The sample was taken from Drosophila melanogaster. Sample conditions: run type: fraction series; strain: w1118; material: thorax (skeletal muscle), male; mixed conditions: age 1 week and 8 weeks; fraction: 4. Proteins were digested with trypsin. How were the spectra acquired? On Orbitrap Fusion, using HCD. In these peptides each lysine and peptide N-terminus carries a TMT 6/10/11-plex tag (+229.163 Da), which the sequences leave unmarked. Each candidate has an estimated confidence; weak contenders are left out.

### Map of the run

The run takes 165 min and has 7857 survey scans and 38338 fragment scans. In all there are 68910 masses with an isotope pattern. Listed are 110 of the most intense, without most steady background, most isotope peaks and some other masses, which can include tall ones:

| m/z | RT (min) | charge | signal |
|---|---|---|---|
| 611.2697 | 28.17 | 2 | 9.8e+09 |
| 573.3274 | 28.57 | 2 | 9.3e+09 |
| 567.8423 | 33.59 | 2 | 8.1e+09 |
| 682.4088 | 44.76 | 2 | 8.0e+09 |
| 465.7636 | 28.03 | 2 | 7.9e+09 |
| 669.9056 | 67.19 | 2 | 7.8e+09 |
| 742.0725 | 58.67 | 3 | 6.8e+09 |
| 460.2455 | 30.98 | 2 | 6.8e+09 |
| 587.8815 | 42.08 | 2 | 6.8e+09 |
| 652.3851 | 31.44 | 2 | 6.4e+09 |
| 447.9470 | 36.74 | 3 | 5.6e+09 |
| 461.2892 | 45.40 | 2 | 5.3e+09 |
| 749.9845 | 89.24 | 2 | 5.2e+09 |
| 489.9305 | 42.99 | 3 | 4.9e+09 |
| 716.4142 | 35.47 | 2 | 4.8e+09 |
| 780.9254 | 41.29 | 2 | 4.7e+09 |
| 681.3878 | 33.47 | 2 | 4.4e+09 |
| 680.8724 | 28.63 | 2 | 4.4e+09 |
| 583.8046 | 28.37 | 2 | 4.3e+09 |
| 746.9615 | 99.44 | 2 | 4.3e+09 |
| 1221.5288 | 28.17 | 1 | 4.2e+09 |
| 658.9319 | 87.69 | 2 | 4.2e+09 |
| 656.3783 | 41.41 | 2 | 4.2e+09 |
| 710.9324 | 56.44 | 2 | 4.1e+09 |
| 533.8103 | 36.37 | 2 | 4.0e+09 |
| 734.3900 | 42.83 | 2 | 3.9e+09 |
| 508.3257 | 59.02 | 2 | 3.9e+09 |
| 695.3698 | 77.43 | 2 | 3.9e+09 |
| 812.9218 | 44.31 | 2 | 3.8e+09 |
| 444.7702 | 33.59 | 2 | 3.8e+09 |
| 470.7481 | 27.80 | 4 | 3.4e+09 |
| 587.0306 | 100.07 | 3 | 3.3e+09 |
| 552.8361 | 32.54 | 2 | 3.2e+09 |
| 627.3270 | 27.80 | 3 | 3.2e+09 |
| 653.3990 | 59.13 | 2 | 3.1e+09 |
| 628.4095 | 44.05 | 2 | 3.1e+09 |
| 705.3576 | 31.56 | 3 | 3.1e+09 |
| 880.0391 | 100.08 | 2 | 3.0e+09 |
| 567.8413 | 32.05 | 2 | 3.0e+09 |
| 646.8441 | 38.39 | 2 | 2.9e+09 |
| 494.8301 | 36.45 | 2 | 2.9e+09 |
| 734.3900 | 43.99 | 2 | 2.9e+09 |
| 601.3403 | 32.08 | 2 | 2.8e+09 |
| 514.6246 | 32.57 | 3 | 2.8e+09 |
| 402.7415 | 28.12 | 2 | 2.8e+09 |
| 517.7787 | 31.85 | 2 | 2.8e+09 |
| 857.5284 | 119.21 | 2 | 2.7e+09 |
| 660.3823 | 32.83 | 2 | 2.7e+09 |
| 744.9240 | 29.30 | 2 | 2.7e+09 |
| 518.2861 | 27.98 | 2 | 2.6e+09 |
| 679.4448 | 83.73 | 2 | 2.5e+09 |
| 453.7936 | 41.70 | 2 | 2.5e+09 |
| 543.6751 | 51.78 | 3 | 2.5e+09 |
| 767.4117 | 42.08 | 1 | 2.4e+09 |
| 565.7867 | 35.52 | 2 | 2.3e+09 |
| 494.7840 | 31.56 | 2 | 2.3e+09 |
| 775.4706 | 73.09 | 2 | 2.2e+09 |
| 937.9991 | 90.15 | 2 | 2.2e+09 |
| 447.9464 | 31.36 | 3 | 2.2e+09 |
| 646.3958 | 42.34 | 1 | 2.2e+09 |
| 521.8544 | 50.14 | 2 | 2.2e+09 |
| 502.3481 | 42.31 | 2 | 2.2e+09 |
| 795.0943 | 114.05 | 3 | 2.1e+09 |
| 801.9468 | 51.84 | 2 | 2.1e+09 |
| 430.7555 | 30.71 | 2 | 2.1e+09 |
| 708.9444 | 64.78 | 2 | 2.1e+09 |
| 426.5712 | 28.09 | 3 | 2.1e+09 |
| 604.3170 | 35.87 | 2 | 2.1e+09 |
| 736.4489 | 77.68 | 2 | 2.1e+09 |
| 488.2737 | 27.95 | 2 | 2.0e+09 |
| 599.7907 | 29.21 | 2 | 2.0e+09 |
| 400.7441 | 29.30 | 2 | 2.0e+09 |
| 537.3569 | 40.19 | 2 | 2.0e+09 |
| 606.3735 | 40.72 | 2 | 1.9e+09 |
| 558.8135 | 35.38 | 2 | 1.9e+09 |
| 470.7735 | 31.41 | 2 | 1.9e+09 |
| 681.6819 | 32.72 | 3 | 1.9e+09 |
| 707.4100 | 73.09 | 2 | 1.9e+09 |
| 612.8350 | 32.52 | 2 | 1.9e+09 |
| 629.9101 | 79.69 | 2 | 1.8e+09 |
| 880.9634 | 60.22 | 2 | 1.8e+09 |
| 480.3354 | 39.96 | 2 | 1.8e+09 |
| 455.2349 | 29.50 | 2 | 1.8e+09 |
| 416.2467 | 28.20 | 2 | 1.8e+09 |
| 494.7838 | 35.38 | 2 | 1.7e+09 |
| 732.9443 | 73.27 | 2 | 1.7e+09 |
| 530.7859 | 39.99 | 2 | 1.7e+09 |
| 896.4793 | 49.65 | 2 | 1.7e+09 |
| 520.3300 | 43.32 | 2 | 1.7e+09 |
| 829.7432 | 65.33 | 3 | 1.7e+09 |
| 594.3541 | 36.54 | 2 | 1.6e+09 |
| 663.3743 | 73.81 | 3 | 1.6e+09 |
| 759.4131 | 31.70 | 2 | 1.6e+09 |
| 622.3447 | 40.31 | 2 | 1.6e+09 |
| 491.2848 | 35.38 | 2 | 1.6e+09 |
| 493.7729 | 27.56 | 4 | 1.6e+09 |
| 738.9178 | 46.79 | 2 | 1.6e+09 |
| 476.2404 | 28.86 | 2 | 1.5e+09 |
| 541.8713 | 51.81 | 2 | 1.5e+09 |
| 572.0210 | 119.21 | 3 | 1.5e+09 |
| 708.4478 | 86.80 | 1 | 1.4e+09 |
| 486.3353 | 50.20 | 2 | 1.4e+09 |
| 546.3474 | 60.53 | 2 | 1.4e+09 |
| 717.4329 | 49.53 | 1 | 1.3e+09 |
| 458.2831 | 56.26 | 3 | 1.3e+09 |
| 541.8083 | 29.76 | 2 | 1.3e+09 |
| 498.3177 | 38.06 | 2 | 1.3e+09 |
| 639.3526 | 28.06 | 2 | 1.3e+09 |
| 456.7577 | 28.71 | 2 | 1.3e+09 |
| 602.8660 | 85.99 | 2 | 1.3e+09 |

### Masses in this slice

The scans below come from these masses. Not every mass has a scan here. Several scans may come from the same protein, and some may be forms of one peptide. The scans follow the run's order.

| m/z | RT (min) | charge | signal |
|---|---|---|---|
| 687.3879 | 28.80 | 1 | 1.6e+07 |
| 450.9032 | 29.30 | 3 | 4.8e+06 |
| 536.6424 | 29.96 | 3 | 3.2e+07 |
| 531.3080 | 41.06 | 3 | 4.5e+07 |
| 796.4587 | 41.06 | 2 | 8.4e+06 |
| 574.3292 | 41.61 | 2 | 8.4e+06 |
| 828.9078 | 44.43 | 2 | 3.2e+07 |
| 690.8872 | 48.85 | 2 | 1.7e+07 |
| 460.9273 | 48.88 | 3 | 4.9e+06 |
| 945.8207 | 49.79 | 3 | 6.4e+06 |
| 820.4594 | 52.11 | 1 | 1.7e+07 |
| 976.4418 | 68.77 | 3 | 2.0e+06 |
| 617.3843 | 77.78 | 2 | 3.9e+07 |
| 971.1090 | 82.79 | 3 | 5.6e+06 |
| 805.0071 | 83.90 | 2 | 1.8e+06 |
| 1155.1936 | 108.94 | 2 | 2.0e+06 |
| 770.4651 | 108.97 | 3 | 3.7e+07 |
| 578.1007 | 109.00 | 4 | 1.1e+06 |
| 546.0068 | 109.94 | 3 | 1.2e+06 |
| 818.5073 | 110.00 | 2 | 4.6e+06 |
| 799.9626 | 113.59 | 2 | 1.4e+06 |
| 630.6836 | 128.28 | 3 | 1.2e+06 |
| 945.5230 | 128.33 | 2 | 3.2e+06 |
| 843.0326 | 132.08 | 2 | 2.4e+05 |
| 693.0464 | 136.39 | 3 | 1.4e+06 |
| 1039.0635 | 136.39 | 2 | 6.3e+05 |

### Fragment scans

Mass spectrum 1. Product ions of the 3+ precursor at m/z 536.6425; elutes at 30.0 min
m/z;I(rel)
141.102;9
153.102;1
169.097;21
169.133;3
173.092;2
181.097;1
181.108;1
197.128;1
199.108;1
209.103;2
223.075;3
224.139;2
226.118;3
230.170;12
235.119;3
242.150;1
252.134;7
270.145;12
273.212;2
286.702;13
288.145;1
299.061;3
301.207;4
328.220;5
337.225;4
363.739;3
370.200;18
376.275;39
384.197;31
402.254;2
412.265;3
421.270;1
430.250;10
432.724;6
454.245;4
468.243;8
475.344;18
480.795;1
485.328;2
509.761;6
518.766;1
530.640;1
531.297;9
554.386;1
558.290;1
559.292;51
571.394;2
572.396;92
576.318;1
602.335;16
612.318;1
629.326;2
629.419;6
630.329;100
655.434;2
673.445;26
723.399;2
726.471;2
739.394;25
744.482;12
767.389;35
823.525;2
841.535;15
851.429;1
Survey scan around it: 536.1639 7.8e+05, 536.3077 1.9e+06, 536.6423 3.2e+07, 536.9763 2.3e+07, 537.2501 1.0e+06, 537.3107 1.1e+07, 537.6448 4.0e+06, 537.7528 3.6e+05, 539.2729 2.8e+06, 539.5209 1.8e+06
Best candidate: AEEAHPATPVK
Confidence in the match: high
Peak identities: PA-28 internal at 141.10, PA internal at 169.10, PV-28 internal at 169.13, AT internal at 173.09, TP-18 internal at 181.10, AH-28 internal at 181.11, PV internal at 197.13, TP internal at 199.11, AH internal at 209.10, whole tag at 230.17, HP internal at 235.12, PAT-18 internal at 252.13, PAT internal at 270.15, a1 at 273.21, y3^2 at 286.70, b1 at 301.21, y4-18^2 at 328.22, y4^2 at 337.23, y5-18^2 at 363.74, y1 at 376.28, b5^2 at 384.20, a2 at 402.25, y6-18^2 at 412.27, y6^2 at 421.27, b2 at 430.25, b6^2 at 432.72, b7^2 at 468.24, y2 at 475.34, y7-18^2 at 480.80, b8-18^2 at 509.76, b8^2 at 518.77, prec-18^3 at 530.64, a3 at 531.30, y3-18 at 554.39, b9-18^2 at 558.29, b3 at 559.29, y3 at 572.40, a4 at 602.34, b4-18 at 612.32, b4 at 630.33, y4-18 at 655.43, y4 at 673.45, y5-18 at 726.47, a5 at 739.39, y5 at 744.48, b5 at 767.39, y6-18 at 823.53, y6 at 841.54

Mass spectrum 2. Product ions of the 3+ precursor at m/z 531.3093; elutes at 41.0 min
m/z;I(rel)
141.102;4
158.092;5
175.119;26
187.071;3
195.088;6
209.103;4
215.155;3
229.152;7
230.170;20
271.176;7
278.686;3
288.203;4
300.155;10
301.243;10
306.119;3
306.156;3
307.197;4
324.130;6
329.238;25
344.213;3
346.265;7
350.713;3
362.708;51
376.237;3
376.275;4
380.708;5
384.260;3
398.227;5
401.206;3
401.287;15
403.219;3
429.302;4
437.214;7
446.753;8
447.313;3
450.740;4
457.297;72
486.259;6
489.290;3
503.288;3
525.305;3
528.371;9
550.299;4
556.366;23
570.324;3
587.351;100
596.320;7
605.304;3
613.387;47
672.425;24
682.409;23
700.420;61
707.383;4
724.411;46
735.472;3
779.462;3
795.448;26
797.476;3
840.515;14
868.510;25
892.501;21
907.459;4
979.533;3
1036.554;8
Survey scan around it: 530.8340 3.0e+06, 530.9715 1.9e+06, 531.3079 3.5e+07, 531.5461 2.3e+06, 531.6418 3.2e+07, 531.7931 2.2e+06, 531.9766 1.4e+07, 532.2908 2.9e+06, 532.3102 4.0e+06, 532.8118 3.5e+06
Best candidate: VQVGSPAHGELLR
Confidence in the match: high
Peak identities: y1-17 at 158.09, y1 at 175.12, GE internal at 187.07, HG internal at 195.09, AH internal at 209.10, whole tag at 230.17, y2-17 at 271.18, y2 at 288.20, GEL internal at 300.16, a1 at 301.24, HGE-18 internal at 306.12, PAH internal at 306.16, HGE internal at 324.13, b1 at 329.24, y6^2 at 362.71, y3-17 at 384.26, y7^2 at 398.23, y3 at 401.29, a2 at 429.30, HGEL internal at 437.21, y8^2 at 446.75, b2 at 457.30, b8^2 at 503.29, prec-18^3 at 525.31, a3 at 528.37, b3 at 556.37, y5-17 at 570.32, y5 at 587.35, b10^2 at 596.32, PAHGEL internal at 605.30, b4 at 613.39, a5 at 672.43, b5-18 at 682.41, b5 at 700.42, y6-17 at 707.38, y6 at 724.41, b6-18 at 779.46, y7 at 795.45, b6 at 797.48, a7 at 840.52, b7 at 868.51, y8 at 892.50, y9 at 979.53, y10 at 1036.55

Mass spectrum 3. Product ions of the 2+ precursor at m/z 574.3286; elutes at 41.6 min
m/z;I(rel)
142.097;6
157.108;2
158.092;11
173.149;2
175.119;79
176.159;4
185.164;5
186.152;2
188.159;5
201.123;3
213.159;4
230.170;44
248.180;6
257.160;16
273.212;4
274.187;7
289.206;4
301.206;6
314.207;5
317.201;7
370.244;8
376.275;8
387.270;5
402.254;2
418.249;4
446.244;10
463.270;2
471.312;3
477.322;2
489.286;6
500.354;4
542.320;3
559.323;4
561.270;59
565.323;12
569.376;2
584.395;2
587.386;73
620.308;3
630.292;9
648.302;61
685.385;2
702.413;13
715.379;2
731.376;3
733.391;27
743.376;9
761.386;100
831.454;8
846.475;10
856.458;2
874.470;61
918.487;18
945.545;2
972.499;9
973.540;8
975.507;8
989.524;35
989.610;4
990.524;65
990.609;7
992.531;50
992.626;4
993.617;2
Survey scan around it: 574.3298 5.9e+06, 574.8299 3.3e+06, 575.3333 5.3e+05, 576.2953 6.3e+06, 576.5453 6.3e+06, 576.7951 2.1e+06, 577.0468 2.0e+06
Best candidate: SEDSLLVR
Confidence in the match: high
Peak identities: y1-18 at 157.11, y1-17 at 158.09, y1 at 175.12, LV-28 internal at 185.16, SL internal at 201.12, LV internal at 213.16, whole tag at 230.17, y2-17 at 257.16, y2 at 274.19, a1 at 289.21, SLL internal at 314.21, b1 at 317.20, y3-17 at 370.24, y3 at 387.27, a2 at 418.25, b2 at 446.24, y4 at 500.35, b3 at 561.27, prec-18^2 at 565.32, y5-18 at 569.38, y5 at 587.39, a4 at 620.31, b4-18 at 630.29, b4 at 648.30, y6-17 at 685.39, y6 at 702.41, a5 at 733.39, b5-18 at 743.38, b5 at 761.39, y7 at 831.45, a6 at 846.48, b6-18 at 856.46, b6 at 874.47, a7 at 945.55, b7 at 973.54

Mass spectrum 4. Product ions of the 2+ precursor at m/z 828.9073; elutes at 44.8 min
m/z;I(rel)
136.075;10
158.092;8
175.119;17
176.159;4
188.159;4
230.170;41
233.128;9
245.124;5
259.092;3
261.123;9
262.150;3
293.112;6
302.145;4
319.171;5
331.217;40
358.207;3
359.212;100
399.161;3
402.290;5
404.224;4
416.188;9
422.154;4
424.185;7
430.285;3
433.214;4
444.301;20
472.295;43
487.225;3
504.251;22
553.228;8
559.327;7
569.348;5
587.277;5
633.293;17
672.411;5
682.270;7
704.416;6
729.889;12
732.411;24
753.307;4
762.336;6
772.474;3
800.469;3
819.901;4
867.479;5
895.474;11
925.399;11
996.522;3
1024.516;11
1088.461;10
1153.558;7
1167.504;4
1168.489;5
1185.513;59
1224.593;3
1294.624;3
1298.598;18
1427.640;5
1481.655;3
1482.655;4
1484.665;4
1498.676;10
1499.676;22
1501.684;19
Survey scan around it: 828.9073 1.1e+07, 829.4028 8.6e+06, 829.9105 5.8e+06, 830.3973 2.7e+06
Best candidate: ELPYYEEANGSR
Confidence in the match: high
Peak identities: Imm-Y at 136.08, y1-17 at 158.09, y1 at 175.12, whole tag at 230.17, PY-28 internal at 233.13, y2-17 at 245.12, EE internal at 259.09, PY internal at 261.12, y2 at 262.15, YE internal at 293.11, y3-17 at 302.15, y3 at 319.17, a1 at 331.22, b1 at 359.21, y4-17 at 416.19, YEE internal at 422.15, PYY internal at 424.19, y4 at 433.21, a2 at 444.30, b2 at 472.30, y5-17 at 487.23, y5 at 504.25, PYYE internal at 553.23, b3 at 569.35, y6 at 633.29, PYYEE internal at 682.27, a4 at 704.42, b4 at 732.41, PYYEEA internal at 753.31, y7 at 762.34, prec-18^2 at 819.90, a5 at 867.48, b5 at 895.47, y8 at 925.40, a6 at 996.52, b6 at 1024.52, y9 at 1088.46, b7 at 1153.56, y10-18 at 1167.50, y10-17 at 1168.49, y10 at 1185.51, b8 at 1224.59, y11 at 1298.60

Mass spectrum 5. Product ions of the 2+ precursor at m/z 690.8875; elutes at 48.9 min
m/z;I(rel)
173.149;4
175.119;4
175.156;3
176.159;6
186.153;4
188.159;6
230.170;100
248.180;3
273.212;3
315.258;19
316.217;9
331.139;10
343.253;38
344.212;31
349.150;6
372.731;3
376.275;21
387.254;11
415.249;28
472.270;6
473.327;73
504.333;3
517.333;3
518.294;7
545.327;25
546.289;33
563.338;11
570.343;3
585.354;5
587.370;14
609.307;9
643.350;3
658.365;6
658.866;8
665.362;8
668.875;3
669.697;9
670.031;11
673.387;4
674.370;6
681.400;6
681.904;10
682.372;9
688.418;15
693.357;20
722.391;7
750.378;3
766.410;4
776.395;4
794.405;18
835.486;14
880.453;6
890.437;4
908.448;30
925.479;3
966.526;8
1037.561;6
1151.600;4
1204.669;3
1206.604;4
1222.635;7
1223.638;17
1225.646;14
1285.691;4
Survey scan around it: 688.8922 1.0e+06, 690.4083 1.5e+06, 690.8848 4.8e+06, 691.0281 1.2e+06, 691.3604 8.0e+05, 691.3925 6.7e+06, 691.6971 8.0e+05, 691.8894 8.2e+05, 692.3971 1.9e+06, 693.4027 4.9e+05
Best candidate: NAMFTNPK
Confidence in the match: high
Peak identities: whole tag at 230.17, a1 at 316.22, b1 at 344.21, y1 at 376.28, a2 at 387.25, b2 at 415.25, y2 at 473.33, a3 at 518.29, b3 at 546.29, y3-17 at 570.34, y3 at 587.37, a4 at 665.36, prec-17^2 at 682.37, y4 at 688.42, b4 at 693.36, a5 at 766.41, b5-18 at 776.40, b5 at 794.41, y5 at 835.49, a6 at 880.45, b6-18 at 890.44, b6 at 908.45, y6 at 966.53, y7 at 1037.56

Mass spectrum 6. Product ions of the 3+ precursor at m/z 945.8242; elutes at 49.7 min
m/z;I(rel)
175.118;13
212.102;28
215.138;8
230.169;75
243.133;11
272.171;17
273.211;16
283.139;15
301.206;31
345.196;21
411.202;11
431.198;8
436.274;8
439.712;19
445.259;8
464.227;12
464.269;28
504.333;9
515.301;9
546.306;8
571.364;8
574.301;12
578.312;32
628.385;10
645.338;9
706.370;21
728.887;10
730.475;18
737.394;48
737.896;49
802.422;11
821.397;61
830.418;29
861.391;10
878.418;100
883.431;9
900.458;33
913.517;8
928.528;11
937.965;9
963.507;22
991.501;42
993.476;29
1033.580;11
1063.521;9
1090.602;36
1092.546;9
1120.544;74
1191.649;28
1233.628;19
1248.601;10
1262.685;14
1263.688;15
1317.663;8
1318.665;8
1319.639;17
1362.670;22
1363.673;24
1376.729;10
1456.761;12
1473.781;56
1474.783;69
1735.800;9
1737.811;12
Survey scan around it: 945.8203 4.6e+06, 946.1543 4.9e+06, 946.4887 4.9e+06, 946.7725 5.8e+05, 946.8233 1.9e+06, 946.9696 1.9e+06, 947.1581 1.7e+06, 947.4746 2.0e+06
Best candidate: AYNQDGLELEPNATGSSETKPR
Confidence in the match: high
Peak identities: y1 at 175.12, PN internal at 212.10, LE-28 internal at 215.14, whole tag at 230.17, LE internal at 243.13, y2 at 272.17, a1 at 273.21, PNA internal at 283.14, b1 at 301.21, a2 at 436.27, b2 at 464.27, b3 at 578.31, b4 at 706.37, y12-17^2 at 728.89, y4 at 730.48, y12^2 at 737.39, y12^2 isotope at 737.90, b5 at 821.40, b6-17 at 861.39, b6 at 878.42, a7 at 963.51, b7 at 991.50, y7 at 1033.58, y8 at 1090.60, a8 at 1092.55, b8 at 1120.54, y9 at 1191.65, b9 at 1233.63, y10 at 1262.69, y10 isotope at 1263.69, b10 at 1362.67, b10 isotope at 1363.67, y11 at 1376.73, y12-17 at 1456.76, y12 at 1473.78, y12 isotope at 1474.78

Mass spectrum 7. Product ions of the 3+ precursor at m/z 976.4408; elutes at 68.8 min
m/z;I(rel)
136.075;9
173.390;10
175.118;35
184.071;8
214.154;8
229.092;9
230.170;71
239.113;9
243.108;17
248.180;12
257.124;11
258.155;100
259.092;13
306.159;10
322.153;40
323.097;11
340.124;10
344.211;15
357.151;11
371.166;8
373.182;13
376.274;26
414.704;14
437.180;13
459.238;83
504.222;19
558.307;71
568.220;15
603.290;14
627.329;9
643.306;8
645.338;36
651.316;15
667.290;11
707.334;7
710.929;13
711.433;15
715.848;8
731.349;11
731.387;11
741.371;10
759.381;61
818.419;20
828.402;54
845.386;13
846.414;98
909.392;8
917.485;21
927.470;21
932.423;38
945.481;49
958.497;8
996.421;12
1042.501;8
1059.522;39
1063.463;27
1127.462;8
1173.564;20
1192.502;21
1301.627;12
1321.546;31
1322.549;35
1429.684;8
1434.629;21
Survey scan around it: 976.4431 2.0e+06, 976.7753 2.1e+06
Best candidate: NDVSNSVNNQQIEEMSNQVMDM[Oxidation]R
Confidence in the match: high
Peak identities: y1 at 175.12, NN internal at 229.09, whole tag at 230.17, NQ internal at 243.11, QQ internal at 257.12, y2-64 at 258.16, EE internal at 259.09, y2 at 322.15, b1 at 344.21, NNQ internal at 357.15, NQQ internal at 371.17, y3-64 at 373.18, y3 at 437.18, b2 at 459.24, y4-64 at 504.22, b3 at 558.31, y4 at 568.22, y5-64 at 603.29, b4-18 at 627.33, b4 at 645.34, y5 at 667.29, y6-64 at 731.35, a5 at 731.39, b5-18 at 741.37, b5 at 759.38, a6 at 818.42, b6-18 at 828.40, y7-64 at 845.39, b6 at 846.41, y7 at 909.39, a7 at 917.49, b7-18 at 927.47, y8-64 at 932.42, b7 at 945.48, y8 at 996.42, b8-17 at 1042.50, b8 at 1059.52, y9-64 at 1063.46, y9 at 1127.46, b9 at 1173.56, y10-64 at 1192.50, b10 at 1301.63, y11-64 at 1321.55, y11-64 isotope at 1322.55, b11 at 1429.68, y12-64 at 1434.63

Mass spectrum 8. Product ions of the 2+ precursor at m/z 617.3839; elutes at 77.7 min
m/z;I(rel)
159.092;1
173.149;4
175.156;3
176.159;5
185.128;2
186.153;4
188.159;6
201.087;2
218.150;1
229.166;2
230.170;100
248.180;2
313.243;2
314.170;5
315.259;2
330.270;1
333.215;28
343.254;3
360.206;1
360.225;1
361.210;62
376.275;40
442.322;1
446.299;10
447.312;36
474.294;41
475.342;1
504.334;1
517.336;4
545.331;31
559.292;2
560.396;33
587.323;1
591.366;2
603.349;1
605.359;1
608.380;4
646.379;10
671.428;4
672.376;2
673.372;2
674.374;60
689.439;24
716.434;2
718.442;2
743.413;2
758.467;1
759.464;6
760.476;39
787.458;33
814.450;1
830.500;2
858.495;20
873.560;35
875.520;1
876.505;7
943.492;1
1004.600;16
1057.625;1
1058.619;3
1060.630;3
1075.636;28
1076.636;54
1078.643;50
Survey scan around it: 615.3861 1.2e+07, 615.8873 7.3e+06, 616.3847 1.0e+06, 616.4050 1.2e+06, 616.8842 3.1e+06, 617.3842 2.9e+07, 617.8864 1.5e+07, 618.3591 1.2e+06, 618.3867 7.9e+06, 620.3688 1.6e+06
Best candidate: MLAELAK
Confidence in the match: high
Peak identities: LA internal at 185.13, AE internal at 201.09, whole tag at 230.17, LAE internal at 314.17, a1 at 333.22, b1 at 361.21, y1 at 376.28, a2 at 446.30, y2 at 447.31, b2 at 474.29, a3 at 517.34, b3 at 545.33, y3 at 560.40, prec-18^2 at 608.38, a4 at 646.38, y4-18 at 671.43, b4 at 674.37, y4 at 689.44, a5 at 759.46, y5 at 760.48, b5 at 787.46, a6 at 830.50, b6 at 858.50, y6 at 873.56

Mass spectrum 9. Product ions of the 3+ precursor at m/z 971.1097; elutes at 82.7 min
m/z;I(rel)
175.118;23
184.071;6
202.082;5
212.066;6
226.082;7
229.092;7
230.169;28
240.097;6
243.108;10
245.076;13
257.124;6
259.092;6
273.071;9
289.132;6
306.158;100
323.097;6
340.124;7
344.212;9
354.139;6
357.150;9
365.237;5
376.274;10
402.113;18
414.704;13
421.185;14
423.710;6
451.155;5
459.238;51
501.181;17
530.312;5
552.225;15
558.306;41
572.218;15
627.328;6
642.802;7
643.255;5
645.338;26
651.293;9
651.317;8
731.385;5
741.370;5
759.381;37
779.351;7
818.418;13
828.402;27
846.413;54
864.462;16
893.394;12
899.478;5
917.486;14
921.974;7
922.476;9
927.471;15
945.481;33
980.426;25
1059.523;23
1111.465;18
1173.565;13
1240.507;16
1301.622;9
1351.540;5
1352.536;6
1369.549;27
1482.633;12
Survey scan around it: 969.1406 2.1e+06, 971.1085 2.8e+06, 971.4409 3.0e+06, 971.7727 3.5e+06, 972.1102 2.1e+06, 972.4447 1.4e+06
Compared with scan 7, the neutral mass is about 15.99 Da lighter. Recurring here: scan 7's b4, b5, b6, b7, b8, b9, b10 and y1. Shifted by that mass: scan 7's y2 to 306.16, y3 to 421.19, y4 to 552.23, y5 to 651.29, y7 to 893.39.
Best candidate: NDVSNSVNNQQIEEMSNQVMDMR
Confidence in the match: high
Peak identities: y1 at 175.12, SN-18 internal at 184.07, SN internal at 202.08, NN internal at 229.09, whole tag at 230.17, NQ internal at 243.11, QQ internal at 257.12, EE internal at 259.09, y2-17 at 289.13, y2 at 306.16, b1 at 344.21, NNQ internal at 357.15, y3 at 421.19, b2 at 459.24, a3 at 530.31, y4 at 552.23, b3 at 558.31, b4-18 at 627.33, b4 at 645.34, y5 at 651.29, a5 at 731.39, b5-18 at 741.37, b5 at 759.38, y6 at 779.35, a6 at 818.42, b6-18 at 828.40, b6 at 846.41, y7 at 893.39, a7 at 917.49, b7-18 at 927.47, b7 at 945.48, y8 at 980.43, b8 at 1059.52, y9 at 1111.47, b9 at 1173.57, y10 at 1240.51, b10 at 1301.62, y11-18 at 1351.54, y11-18 isotope at 1352.54, y11 at 1369.55, y12 at 1482.63

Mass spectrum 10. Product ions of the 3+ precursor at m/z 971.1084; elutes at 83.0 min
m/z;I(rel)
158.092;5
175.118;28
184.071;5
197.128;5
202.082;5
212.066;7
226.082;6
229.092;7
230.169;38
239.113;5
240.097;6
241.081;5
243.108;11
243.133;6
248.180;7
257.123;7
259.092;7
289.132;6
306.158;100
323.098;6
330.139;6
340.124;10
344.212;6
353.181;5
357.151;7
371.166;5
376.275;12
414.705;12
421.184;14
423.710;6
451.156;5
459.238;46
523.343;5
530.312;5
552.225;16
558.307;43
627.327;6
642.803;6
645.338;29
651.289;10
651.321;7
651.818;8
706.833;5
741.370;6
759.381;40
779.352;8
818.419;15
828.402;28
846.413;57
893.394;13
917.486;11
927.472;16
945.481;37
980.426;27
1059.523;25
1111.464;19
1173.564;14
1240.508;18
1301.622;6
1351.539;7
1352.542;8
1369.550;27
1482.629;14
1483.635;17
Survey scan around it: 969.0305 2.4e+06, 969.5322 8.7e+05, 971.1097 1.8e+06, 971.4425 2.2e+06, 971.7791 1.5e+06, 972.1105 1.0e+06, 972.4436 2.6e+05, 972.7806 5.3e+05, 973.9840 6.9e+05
Same precursor as scan 9 and at about the same time. Shared peaks include scan 9's y5, y6, y7, y8, y9, y10, y11 and y12.
Best candidate: NDVSNSVNNQQIEEMSNQVMDMR
Confidence in the match: high
Peak identities: y1-17 at 158.09, y1 at 175.12, SN-18 internal at 184.07, SN internal at 202.08, NN internal at 229.09, whole tag at 230.17, EE-18 internal at 241.08, NQ internal at 243.11, IE internal at 243.13, QQ internal at 257.12, EE internal at 259.09, y2-17 at 289.13, y2 at 306.16, SNQ internal at 330.14, b1 at 344.21, NNQ internal at 357.15, NQQ internal at 371.17, y3 at 421.18, b2 at 459.24, a3 at 530.31, y4 at 552.23, b3 at 558.31, b4-18 at 627.33, b4 at 645.34, y5 at 651.29, b5-18 at 741.37, b5 at 759.38, y6 at 779.35, a6 at 818.42, b6-18 at 828.40, b6 at 846.41, y7 at 893.39, a7 at 917.49, b7-18 at 927.47, b7 at 945.48, y8 at 980.43, b8 at 1059.52, y9 at 1111.46, b9 at 1173.56, y10 at 1240.51, b10 at 1301.62, y11-18 at 1351.54, y11-18 isotope at 1352.54, y11 at 1369.55, y12 at 1482.63, y12 isotope at 1483.64

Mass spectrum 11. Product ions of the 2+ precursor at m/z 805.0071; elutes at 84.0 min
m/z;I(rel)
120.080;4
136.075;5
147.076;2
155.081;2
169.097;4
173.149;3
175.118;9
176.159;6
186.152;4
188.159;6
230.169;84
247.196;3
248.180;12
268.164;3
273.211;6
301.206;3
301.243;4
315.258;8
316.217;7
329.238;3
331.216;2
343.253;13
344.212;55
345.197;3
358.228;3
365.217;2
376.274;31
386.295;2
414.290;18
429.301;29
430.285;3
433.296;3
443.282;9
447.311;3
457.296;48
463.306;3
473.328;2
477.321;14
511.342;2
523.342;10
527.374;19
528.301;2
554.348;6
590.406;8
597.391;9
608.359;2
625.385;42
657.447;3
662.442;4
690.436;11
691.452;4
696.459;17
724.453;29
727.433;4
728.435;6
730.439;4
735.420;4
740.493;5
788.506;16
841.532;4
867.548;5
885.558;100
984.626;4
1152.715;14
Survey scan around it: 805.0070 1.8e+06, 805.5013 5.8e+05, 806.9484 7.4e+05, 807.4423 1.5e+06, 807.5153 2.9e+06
Best candidate: NLPAVPPTLTK
Confidence in the match: high
Peak identities: PA internal at 169.10, whole tag at 230.17, PAV internal at 268.16, a1 at 316.22, b1 at 344.21, PAVP internal at 365.22, y1 at 376.27, a2 at 429.30, y6^2 at 443.28, b2 at 457.30, y2 at 477.32, b3 at 554.35, y3 at 590.41, a4 at 597.39, b4-17 at 608.36, b4 at 625.39, y4 at 691.45, a5 at 696.46, b5 at 724.45, y5 at 788.51, y6-18 at 867.55, y6 at 885.56, y7 at 984.63, y9 at 1152.72

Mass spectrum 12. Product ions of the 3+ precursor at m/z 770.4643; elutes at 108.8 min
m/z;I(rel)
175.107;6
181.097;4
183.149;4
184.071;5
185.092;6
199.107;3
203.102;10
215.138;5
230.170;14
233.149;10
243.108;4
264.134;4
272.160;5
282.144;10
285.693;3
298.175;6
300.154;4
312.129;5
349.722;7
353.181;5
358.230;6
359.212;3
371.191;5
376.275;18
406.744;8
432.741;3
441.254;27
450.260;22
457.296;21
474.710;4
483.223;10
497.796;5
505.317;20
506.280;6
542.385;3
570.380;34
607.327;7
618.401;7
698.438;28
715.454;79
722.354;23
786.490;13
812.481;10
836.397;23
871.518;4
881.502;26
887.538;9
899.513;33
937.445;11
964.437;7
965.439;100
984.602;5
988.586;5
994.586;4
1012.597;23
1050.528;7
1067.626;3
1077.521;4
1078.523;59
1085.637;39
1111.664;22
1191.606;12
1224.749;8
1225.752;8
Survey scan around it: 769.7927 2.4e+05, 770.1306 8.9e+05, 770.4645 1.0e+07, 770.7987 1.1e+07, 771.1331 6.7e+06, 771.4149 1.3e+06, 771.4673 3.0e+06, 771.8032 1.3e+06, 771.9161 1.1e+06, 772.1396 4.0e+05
Best candidate: VGAIQNSIVIPTTAPIEK
Confidence in the match: high
Peak identities: TT-28 internal at 175.11, PT-18 internal at 181.10, TT-18 internal at 185.09, PT internal at 199.11, TT internal at 203.10, whole tag at 230.17, QN internal at 243.11, PTT-18 internal at 282.14, PTT internal at 300.15, y4^2 at 358.23, PTTA internal at 371.19, y1 at 376.28, b3 at 457.30, y2 at 505.32, a4 at 542.39, b4 at 570.38, y3 at 618.40, b5 at 698.44, y4 at 715.45, y5 at 786.49, b6 at 812.48, a7 at 871.52, b7-18 at 881.50, y6 at 887.54, b7 at 899.51, a8 at 984.60, y7 at 988.59, b8-18 at 994.59, b8 at 1012.60, y8-18 at 1067.63, y8 at 1085.64, b9 at 1111.66, b10 at 1224.75, b10 isotope at 1225.75

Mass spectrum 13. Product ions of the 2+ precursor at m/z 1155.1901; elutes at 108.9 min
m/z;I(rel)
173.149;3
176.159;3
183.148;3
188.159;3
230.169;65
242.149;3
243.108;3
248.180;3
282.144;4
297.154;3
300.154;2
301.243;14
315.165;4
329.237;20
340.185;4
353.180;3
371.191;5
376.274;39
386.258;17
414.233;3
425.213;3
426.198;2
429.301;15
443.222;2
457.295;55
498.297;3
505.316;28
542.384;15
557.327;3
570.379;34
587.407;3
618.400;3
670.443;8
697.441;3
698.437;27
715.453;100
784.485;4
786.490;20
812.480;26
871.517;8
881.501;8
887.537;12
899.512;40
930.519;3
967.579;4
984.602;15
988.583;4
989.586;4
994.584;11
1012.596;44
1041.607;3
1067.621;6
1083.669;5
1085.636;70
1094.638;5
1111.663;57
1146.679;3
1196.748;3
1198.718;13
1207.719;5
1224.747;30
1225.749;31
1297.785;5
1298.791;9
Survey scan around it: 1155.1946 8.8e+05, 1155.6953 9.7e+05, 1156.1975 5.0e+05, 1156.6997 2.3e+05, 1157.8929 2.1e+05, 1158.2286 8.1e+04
The same neutral mass as scan 12, in a different charge state and at about the same time. Recurring here: that scan's y1, y2, y3, y4, y5, y6, y7 and y8.
Best candidate: VGAIQNSIVIPTTAPIEK
Confidence in the match: high
Peak identities: whole tag at 230.17, IQ internal at 242.15, QN internal at 243.11, PTT-18 internal at 282.14, NSI-18 internal at 297.15, PTT internal at 300.15, a1 at 301.24, NSI internal at 315.17, b1 at 329.24, PIE internal at 340.19, PTTA internal at 371.19, y1 at 376.27, b2 at 386.26, NSIV internal at 414.23, a3 at 429.30, IQNS internal at 443.22, b3 at 457.30, y2 at 505.32, a4 at 542.38, b4 at 570.38, y3 at 618.40, a5 at 670.44, y4-18 at 697.44, b5 at 698.44, y4 at 715.45, a6 at 784.49, y5 at 786.49, b6 at 812.48, a7 at 871.52, b7-18 at 881.50, y6 at 887.54, b7 at 899.51, a8 at 984.60, y7 at 988.58, y7 isotope at 989.59, b8-18 at 994.58, b8 at 1012.60, y8-18 at 1067.62, a9 at 1083.67, y8 at 1085.64, b9-17 at 1094.64, b9 at 1111.66, prec-17^2 at 1146.68, a10 at 1196.75, y9 at 1198.72, b10-17 at 1207.72, b10 at 1224.75, b10 isotope at 1225.75, y10 at 1297.79

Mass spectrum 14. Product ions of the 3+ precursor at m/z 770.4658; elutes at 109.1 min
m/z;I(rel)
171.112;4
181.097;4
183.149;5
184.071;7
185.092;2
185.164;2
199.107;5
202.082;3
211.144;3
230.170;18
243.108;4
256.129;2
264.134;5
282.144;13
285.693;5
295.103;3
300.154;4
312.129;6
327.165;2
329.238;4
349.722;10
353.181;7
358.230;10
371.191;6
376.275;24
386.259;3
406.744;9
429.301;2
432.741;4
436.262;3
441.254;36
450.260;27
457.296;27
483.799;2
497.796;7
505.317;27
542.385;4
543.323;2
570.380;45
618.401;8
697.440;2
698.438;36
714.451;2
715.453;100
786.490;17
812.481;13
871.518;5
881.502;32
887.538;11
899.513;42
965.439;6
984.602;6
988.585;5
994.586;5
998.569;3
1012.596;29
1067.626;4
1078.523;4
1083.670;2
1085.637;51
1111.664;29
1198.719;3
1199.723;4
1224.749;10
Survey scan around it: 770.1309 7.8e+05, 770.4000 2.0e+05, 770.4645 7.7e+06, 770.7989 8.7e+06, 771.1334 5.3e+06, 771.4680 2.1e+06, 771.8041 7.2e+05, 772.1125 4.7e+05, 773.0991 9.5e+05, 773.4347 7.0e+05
The same precursor as scan 12 and at about the same time. The peaks in common include scan 12's y2, y3, y4, y4^2, y5, y6, y7 and y8.
Best candidate: VGAIQNSIVIPTTAPIEK
Confidence in the match: high
Peak identities: PT-28 internal at 171.11, PT-18 internal at 181.10, IP-28 internal at 183.15, NS-18 internal at 184.07, PT internal at 199.11, NS internal at 202.08, IP internal at 211.14, whole tag at 230.17, QN internal at 243.11, PTT-18 internal at 282.14, PTT internal at 300.15, b1 at 329.24, y4^2 at 358.23, PTTA internal at 371.19, y1 at 376.28, b2 at 386.26, a3 at 429.30, b3 at 457.30, y2 at 505.32, a4 at 542.39, y8^2 at 543.32, b4 at 570.38, y3 at 618.40, y4-18 at 697.44, b5 at 698.44, y4 at 715.45, y5 at 786.49, b6 at 812.48, a7 at 871.52, b7-18 at 881.50, y6 at 887.54, b7 at 899.51, a8 at 984.60, y7 at 988.59, b8-18 at 994.59, b8 at 1012.60, y8-18 at 1067.63, a9 at 1083.67, y8 at 1085.64, b9 at 1111.66, y9 at 1198.72, y9 isotope at 1199.72, b10 at 1224.75

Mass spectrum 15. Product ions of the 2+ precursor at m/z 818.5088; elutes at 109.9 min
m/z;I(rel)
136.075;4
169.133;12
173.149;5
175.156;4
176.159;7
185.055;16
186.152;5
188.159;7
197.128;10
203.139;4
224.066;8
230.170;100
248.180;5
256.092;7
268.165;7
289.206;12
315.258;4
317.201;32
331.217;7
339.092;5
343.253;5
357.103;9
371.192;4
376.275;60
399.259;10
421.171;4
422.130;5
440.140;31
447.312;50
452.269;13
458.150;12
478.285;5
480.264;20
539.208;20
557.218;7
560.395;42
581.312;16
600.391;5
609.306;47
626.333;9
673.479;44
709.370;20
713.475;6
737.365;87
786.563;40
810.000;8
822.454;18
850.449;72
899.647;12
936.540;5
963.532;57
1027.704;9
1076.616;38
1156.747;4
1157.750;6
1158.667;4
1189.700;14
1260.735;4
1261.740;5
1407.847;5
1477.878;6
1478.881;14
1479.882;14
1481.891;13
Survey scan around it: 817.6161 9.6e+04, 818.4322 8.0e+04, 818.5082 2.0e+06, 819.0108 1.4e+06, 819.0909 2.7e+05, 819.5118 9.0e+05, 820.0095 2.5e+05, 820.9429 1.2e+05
Best candidate: SYEQIILLAK
Confidence in the match: high
Peak identities: Imm-Y at 136.08, whole tag at 230.17, a1 at 289.21, b1 at 317.20, EQI internal at 371.19, y1 at 376.28, YEQ internal at 421.17, y2 at 447.31, a2 at 452.27, b2 at 480.26, y3 at 560.40, a3 at 581.31, b3 at 609.31, y4 at 673.48, a4 at 709.37, b4 at 737.37, y5 at 786.56, prec-17^2 at 810.00, a5 at 822.45, b5 at 850.45, y6 at 899.65, b6 at 963.53, y7 at 1027.70, b7 at 1076.62, y8 at 1156.75, b8 at 1189.70, b9 at 1260.74, b9 isotope at 1261.74

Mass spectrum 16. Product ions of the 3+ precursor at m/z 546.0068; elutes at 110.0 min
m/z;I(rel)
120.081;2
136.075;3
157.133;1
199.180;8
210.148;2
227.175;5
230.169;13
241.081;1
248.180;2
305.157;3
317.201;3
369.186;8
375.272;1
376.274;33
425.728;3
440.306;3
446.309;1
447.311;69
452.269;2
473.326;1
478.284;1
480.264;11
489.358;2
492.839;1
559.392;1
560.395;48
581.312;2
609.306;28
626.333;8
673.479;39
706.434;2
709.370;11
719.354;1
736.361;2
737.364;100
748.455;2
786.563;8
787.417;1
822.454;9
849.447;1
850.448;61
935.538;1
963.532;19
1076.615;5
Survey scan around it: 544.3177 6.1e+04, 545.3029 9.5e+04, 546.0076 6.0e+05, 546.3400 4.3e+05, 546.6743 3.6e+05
Same neutral mass as scan 15, in a different charge state and at about the same time. Recurring here: scan 15's b5, b6, b7, y1, y2, y3, y4 and y5.
Best candidate: SYEQIILLAK
Confidence in the match: high
Peak identities: Imm-Y at 136.08, II-28 internal at 199.18, II internal at 227.18, whole tag at 230.17, b1 at 317.20, y1 at 376.27, y2 at 447.31, a2 at 452.27, b2 at 480.26, y3 at 560.40, a3 at 581.31, b3 at 609.31, y4 at 673.48, a4 at 709.37, b4-18 at 719.35, b4 at 737.36, y5 at 786.56, a5 at 822.45, b5 at 850.45, a6 at 935.54, b6 at 963.53, b7 at 1076.62

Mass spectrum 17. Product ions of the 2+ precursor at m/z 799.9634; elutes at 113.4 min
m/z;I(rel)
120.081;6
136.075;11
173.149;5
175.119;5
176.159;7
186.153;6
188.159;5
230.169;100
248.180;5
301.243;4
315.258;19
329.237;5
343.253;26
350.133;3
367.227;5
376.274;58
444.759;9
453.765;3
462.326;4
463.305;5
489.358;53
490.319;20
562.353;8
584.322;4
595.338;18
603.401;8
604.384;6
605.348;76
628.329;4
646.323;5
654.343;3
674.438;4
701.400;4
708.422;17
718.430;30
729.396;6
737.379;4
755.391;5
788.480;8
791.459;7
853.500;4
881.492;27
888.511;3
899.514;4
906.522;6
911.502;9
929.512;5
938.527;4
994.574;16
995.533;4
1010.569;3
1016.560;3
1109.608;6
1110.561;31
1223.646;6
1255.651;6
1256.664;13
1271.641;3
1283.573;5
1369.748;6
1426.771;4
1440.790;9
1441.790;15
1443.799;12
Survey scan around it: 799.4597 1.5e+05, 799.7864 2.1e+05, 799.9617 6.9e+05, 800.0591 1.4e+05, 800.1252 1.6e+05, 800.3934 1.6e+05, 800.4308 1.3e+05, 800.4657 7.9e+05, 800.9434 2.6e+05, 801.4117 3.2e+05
Best candidate: LFDIYNDIK
Confidence in the match: high
Peak identities: Imm-F at 120.08, Imm-Y at 136.08, whole tag at 230.17, a1 at 315.26, b1 at 343.25, y1 at 376.27, a2 at 462.33, y2 at 489.36, b2 at 490.32, y3 at 604.38, b3 at 605.35, y4-17 at 701.40, b4 at 718.43, a5 at 853.50, b5 at 881.49, y6 at 994.57, b6 at 995.53, y7 at 1109.61, b7 at 1110.56, b8 at 1223.65, y8 at 1256.66

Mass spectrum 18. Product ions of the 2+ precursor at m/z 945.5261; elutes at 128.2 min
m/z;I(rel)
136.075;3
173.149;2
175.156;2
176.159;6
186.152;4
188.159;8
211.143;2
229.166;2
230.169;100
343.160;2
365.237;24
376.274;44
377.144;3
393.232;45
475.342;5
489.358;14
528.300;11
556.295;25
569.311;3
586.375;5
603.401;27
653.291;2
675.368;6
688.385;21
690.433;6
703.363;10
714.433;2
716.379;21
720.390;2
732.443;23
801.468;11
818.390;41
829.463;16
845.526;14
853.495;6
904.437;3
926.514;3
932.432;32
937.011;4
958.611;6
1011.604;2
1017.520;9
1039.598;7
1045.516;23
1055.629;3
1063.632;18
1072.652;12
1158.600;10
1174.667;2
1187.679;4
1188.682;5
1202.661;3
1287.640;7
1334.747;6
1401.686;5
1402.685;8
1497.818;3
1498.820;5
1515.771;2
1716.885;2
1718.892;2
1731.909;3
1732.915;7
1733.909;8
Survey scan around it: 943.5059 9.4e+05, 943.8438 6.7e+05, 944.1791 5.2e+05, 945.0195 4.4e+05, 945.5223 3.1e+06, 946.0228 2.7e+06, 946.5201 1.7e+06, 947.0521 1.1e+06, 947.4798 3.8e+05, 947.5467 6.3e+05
Best candidate: YYFDNLIENLK
Confidence in the match: high
Peak identities: Imm-Y at 136.08, whole tag at 230.17, DNL internal at 343.16, a1 at 365.24, y1 at 376.27, FDN internal at 377.14, b1 at 393.23, y2 at 489.36, a2 at 528.30, b2 at 556.30, y3-17 at 586.38, y3 at 603.40, a3 at 675.37, b3 at 703.36, y4-18 at 714.43, y4 at 732.44, b4 at 818.39, y5 at 845.53, a5 at 904.44, b5 at 932.43, prec-17^2 at 937.01, y6 at 958.61, a6 at 1017.52, b6 at 1045.52, y7-17 at 1055.63, y7 at 1072.65, b7 at 1158.60, y8 at 1187.68, y8 isotope at 1188.68, b8 at 1287.64, y9 at 1334.75, b9 at 1401.69, b9 isotope at 1402.69, y10 at 1497.82, y10 isotope at 1498.82

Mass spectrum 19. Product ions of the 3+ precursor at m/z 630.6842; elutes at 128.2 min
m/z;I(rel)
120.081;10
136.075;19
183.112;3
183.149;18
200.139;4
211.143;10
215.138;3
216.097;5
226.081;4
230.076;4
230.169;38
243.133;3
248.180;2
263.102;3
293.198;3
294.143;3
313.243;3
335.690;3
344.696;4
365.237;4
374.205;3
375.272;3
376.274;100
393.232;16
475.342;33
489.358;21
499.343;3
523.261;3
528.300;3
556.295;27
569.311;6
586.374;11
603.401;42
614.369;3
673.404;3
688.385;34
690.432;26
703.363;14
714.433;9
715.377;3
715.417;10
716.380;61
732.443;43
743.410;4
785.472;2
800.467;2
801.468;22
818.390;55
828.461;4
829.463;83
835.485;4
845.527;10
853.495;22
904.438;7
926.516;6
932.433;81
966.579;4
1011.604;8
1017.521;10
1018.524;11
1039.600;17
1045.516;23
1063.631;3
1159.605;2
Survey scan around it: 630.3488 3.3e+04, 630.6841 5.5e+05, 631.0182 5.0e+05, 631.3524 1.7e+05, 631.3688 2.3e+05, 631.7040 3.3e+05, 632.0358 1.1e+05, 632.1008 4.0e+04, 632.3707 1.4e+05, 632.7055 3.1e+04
The same neutral mass as scan 18, in a different charge state and at about the same time. Recurring here: that scan's b4, b5, b6, y1, y2, y3, y4 and y5.
Best candidate: YYFDNLIENLK
Confidence in the match: high
Peak identities: Imm-F at 120.08, Imm-Y at 136.08, IE-28 internal at 215.14, DN internal at 230.08, whole tag at 230.17, IE internal at 243.13, FD internal at 263.10, a1 at 365.24, y1 at 376.27, b1 at 393.23, y2 at 489.36, a2 at 528.30, b2 at 556.30, y3-17 at 586.37, y3 at 603.40, b3 at 703.36, y4-18 at 714.43, y4-17 at 715.42, y4 at 732.44, b4 at 818.39, y5 at 845.53, a5 at 904.44, b5 at 932.43, a6 at 1017.52, a6 isotope at 1018.52, b6 at 1045.52

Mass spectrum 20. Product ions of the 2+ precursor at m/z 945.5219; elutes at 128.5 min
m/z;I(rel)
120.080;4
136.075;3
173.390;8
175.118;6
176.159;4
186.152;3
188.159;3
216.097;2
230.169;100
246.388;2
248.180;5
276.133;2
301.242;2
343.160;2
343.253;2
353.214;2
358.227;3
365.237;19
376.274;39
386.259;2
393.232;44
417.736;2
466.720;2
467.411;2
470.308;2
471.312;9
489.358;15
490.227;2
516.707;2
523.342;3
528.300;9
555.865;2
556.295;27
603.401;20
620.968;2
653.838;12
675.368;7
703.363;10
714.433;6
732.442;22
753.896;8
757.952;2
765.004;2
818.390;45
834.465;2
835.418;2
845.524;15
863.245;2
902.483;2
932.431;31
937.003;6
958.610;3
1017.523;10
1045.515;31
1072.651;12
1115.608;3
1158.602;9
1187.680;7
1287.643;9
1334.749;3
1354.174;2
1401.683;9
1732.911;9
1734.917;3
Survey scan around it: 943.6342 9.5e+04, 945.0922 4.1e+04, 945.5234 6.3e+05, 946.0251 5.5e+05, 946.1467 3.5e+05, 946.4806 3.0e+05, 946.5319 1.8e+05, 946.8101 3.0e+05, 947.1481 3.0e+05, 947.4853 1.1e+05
Same neutral mass as scan 19, in a different charge state and at about the same time. Recurring here: scan 19's b4, b5, b6, y1, y2, y3, y4 and y5.
Best candidate: YYFDNLIENLK
Confidence in the match: high
Peak identities: Imm-F at 120.08, Imm-Y at 136.08, whole tag at 230.17, DNL internal at 343.16, a1 at 365.24, y1 at 376.27, b1 at 393.23, y2 at 489.36, FDNL internal at 490.23, a2 at 528.30, b2 at 556.30, y3 at 603.40, a3 at 675.37, b3 at 703.36, y4-18 at 714.43, y4 at 732.44, b4 at 818.39, y5 at 845.52, b5 at 932.43, prec-17^2 at 937.00, y6 at 958.61, a6 at 1017.52, b6 at 1045.52, y7 at 1072.65, b7 at 1158.60, y8 at 1187.68, b8 at 1287.64, y9 at 1334.75, b9 at 1401.68

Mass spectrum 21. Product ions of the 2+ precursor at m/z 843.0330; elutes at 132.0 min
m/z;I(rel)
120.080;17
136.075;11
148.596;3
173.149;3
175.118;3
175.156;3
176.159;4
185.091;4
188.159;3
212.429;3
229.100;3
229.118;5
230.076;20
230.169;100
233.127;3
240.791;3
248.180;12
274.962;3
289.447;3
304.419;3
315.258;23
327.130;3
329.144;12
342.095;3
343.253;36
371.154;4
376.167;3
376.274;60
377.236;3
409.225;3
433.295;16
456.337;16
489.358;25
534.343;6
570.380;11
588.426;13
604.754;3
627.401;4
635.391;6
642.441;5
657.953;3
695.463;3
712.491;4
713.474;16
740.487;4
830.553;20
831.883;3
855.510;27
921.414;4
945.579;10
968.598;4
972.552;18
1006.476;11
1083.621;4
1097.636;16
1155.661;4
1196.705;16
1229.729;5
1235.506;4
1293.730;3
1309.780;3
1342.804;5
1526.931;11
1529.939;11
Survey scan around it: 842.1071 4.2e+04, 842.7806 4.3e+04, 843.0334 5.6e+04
Best candidate: ILNGLDLEVLK
Confidence in the match: high
Peak identities: LD internal at 229.12, whole tag at 230.17, a1 at 315.26, b1 at 343.25, y1 at 376.27, b2 at 456.34, y2 at 489.36, b3 at 570.38, y3 at 588.43, b4 at 627.40, a5 at 712.49, b5 at 740.49, y5 at 830.55, b6 at 855.51, y6 at 945.58, b7 at 968.60, b8 at 1097.64, b9 at 1196.71, y9 at 1229.73, b10 at 1309.78, y10 at 1342.80

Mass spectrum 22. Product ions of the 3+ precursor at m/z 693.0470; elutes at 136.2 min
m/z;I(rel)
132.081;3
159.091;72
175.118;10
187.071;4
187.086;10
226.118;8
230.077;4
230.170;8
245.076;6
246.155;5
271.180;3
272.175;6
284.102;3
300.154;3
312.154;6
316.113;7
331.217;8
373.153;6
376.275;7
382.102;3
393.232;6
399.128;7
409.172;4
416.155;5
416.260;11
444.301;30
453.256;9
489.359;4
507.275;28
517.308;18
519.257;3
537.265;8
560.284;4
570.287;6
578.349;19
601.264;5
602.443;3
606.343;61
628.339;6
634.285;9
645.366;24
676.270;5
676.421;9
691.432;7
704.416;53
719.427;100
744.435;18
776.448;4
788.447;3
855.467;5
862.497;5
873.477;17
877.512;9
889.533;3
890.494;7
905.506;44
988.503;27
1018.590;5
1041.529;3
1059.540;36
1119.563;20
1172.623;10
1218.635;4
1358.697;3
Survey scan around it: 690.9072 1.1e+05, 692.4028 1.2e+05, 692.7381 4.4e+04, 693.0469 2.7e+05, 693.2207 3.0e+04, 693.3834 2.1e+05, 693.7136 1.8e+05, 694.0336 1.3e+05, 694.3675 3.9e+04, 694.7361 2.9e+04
Best candidate: YNVLWIADEVQTGLAR
Confidence in the match: high
Peak identities: Imm-W at 159.09, y1 at 175.12, AD internal at 187.07, whole tag at 230.17, DE internal at 245.08, y2 at 246.16, IAD internal at 300.15, ADE internal at 316.11, b1 at 393.23, y4 at 416.26, b2 at 507.28, y5 at 517.31, a3 at 578.35, b3 at 606.34, y6-17 at 628.34, y6 at 645.37, a4 at 691.43, b4 at 719.43, y7 at 744.44, y8-18 at 855.47, y8 at 873.48, a5 at 877.51, b5 at 905.51, y9 at 988.50, b6 at 1018.59, y10-18 at 1041.53, y10 at 1059.54, y11 at 1172.62, y12 at 1358.70

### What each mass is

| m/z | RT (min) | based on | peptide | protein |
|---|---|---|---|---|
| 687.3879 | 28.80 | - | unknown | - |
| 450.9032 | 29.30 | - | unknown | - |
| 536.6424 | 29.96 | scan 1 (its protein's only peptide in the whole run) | AEEAHPATPVK | IP21477p (B8A3X7) (rests on one peptide) |
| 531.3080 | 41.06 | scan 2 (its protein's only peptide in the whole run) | VQVGSPAHGELLR | Zasp66 (rests on one peptide) |
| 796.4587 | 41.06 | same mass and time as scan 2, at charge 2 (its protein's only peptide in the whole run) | VQVGSPAHGELLR | Zasp66 (rests on one peptide) |
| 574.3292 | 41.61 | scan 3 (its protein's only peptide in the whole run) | SEDSLLVR | Phenoloxidase-activating factor 2 (Q8MQM9) (rests on one peptide) |
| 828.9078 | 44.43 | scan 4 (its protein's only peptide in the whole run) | ELPYYEEANGSR | GstE3 (rests on one peptide) |
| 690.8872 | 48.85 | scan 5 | NAMFTNPK | IP12379p (Q29QT8) |
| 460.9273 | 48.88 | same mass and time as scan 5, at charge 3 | NAMFTNPK | IP12379p (Q29QT8) |
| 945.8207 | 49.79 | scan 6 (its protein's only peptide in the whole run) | AYNQDGLELEPNATGSSETKPR | RagC-D (rests on one peptide) |
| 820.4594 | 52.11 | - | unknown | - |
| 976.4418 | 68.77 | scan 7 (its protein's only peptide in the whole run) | NDVSNSVNNQQIEEMSNQVMDM[Oxidation]R | Eb1-RA (rests on one peptide) |
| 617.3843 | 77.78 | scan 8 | MLAELAK | pyd3 |
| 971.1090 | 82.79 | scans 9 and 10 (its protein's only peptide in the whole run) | NDVSNSVNNQQIEEMSNQVMDMR | Eb1-RA (rests on one peptide) |
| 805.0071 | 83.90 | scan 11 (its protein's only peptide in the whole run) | NLPAVPPTLTK | su(f) (rests on one peptide) |
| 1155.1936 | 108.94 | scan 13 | VGAIQNSIVIPTTAPIEK | pyd3 |
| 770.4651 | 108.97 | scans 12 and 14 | VGAIQNSIVIPTTAPIEK | pyd3 |
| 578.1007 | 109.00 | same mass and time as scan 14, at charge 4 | VGAIQNSIVIPTTAPIEK | pyd3 |
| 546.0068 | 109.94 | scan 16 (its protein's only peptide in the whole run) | SYEQIILLAK | gammaSnap2 (rests on one peptide) |
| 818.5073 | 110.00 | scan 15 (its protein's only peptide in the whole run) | SYEQIILLAK | gammaSnap2 (rests on one peptide) |
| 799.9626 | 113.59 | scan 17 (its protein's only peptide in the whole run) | LFDIYNDIK | GH11066p (Q9VBS3) (rests on one peptide) |
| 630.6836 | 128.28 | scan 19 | YYFDNLIENLK | IP12379p (Q29QT8) |
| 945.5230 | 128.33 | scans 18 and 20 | YYFDNLIENLK | IP12379p (Q29QT8) |
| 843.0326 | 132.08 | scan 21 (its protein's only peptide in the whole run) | ILNGLDLEVLK | Mdr65 (rests on one peptide) |
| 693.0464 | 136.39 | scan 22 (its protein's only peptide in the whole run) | YNVLWIADEVQTGLAR | Oat (rests on one peptide) |
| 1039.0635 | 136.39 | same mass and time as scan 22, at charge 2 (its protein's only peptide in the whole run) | YNVLWIADEVQTGLAR | Oat (rests on one peptide) |

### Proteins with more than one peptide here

- Scans 5, 18, 19 and 20: 2 peptides of IP12379p (Q29QT8). These scans cover residues 323-333 and 391-398 of its 419 residues.
- Scans 8, 12, 13 and 14: 2 peptides of Beta-ureidopropionase (pyd3, Q6NP10). These scans cover residues 97-114 and 173-179 of its 408 residues.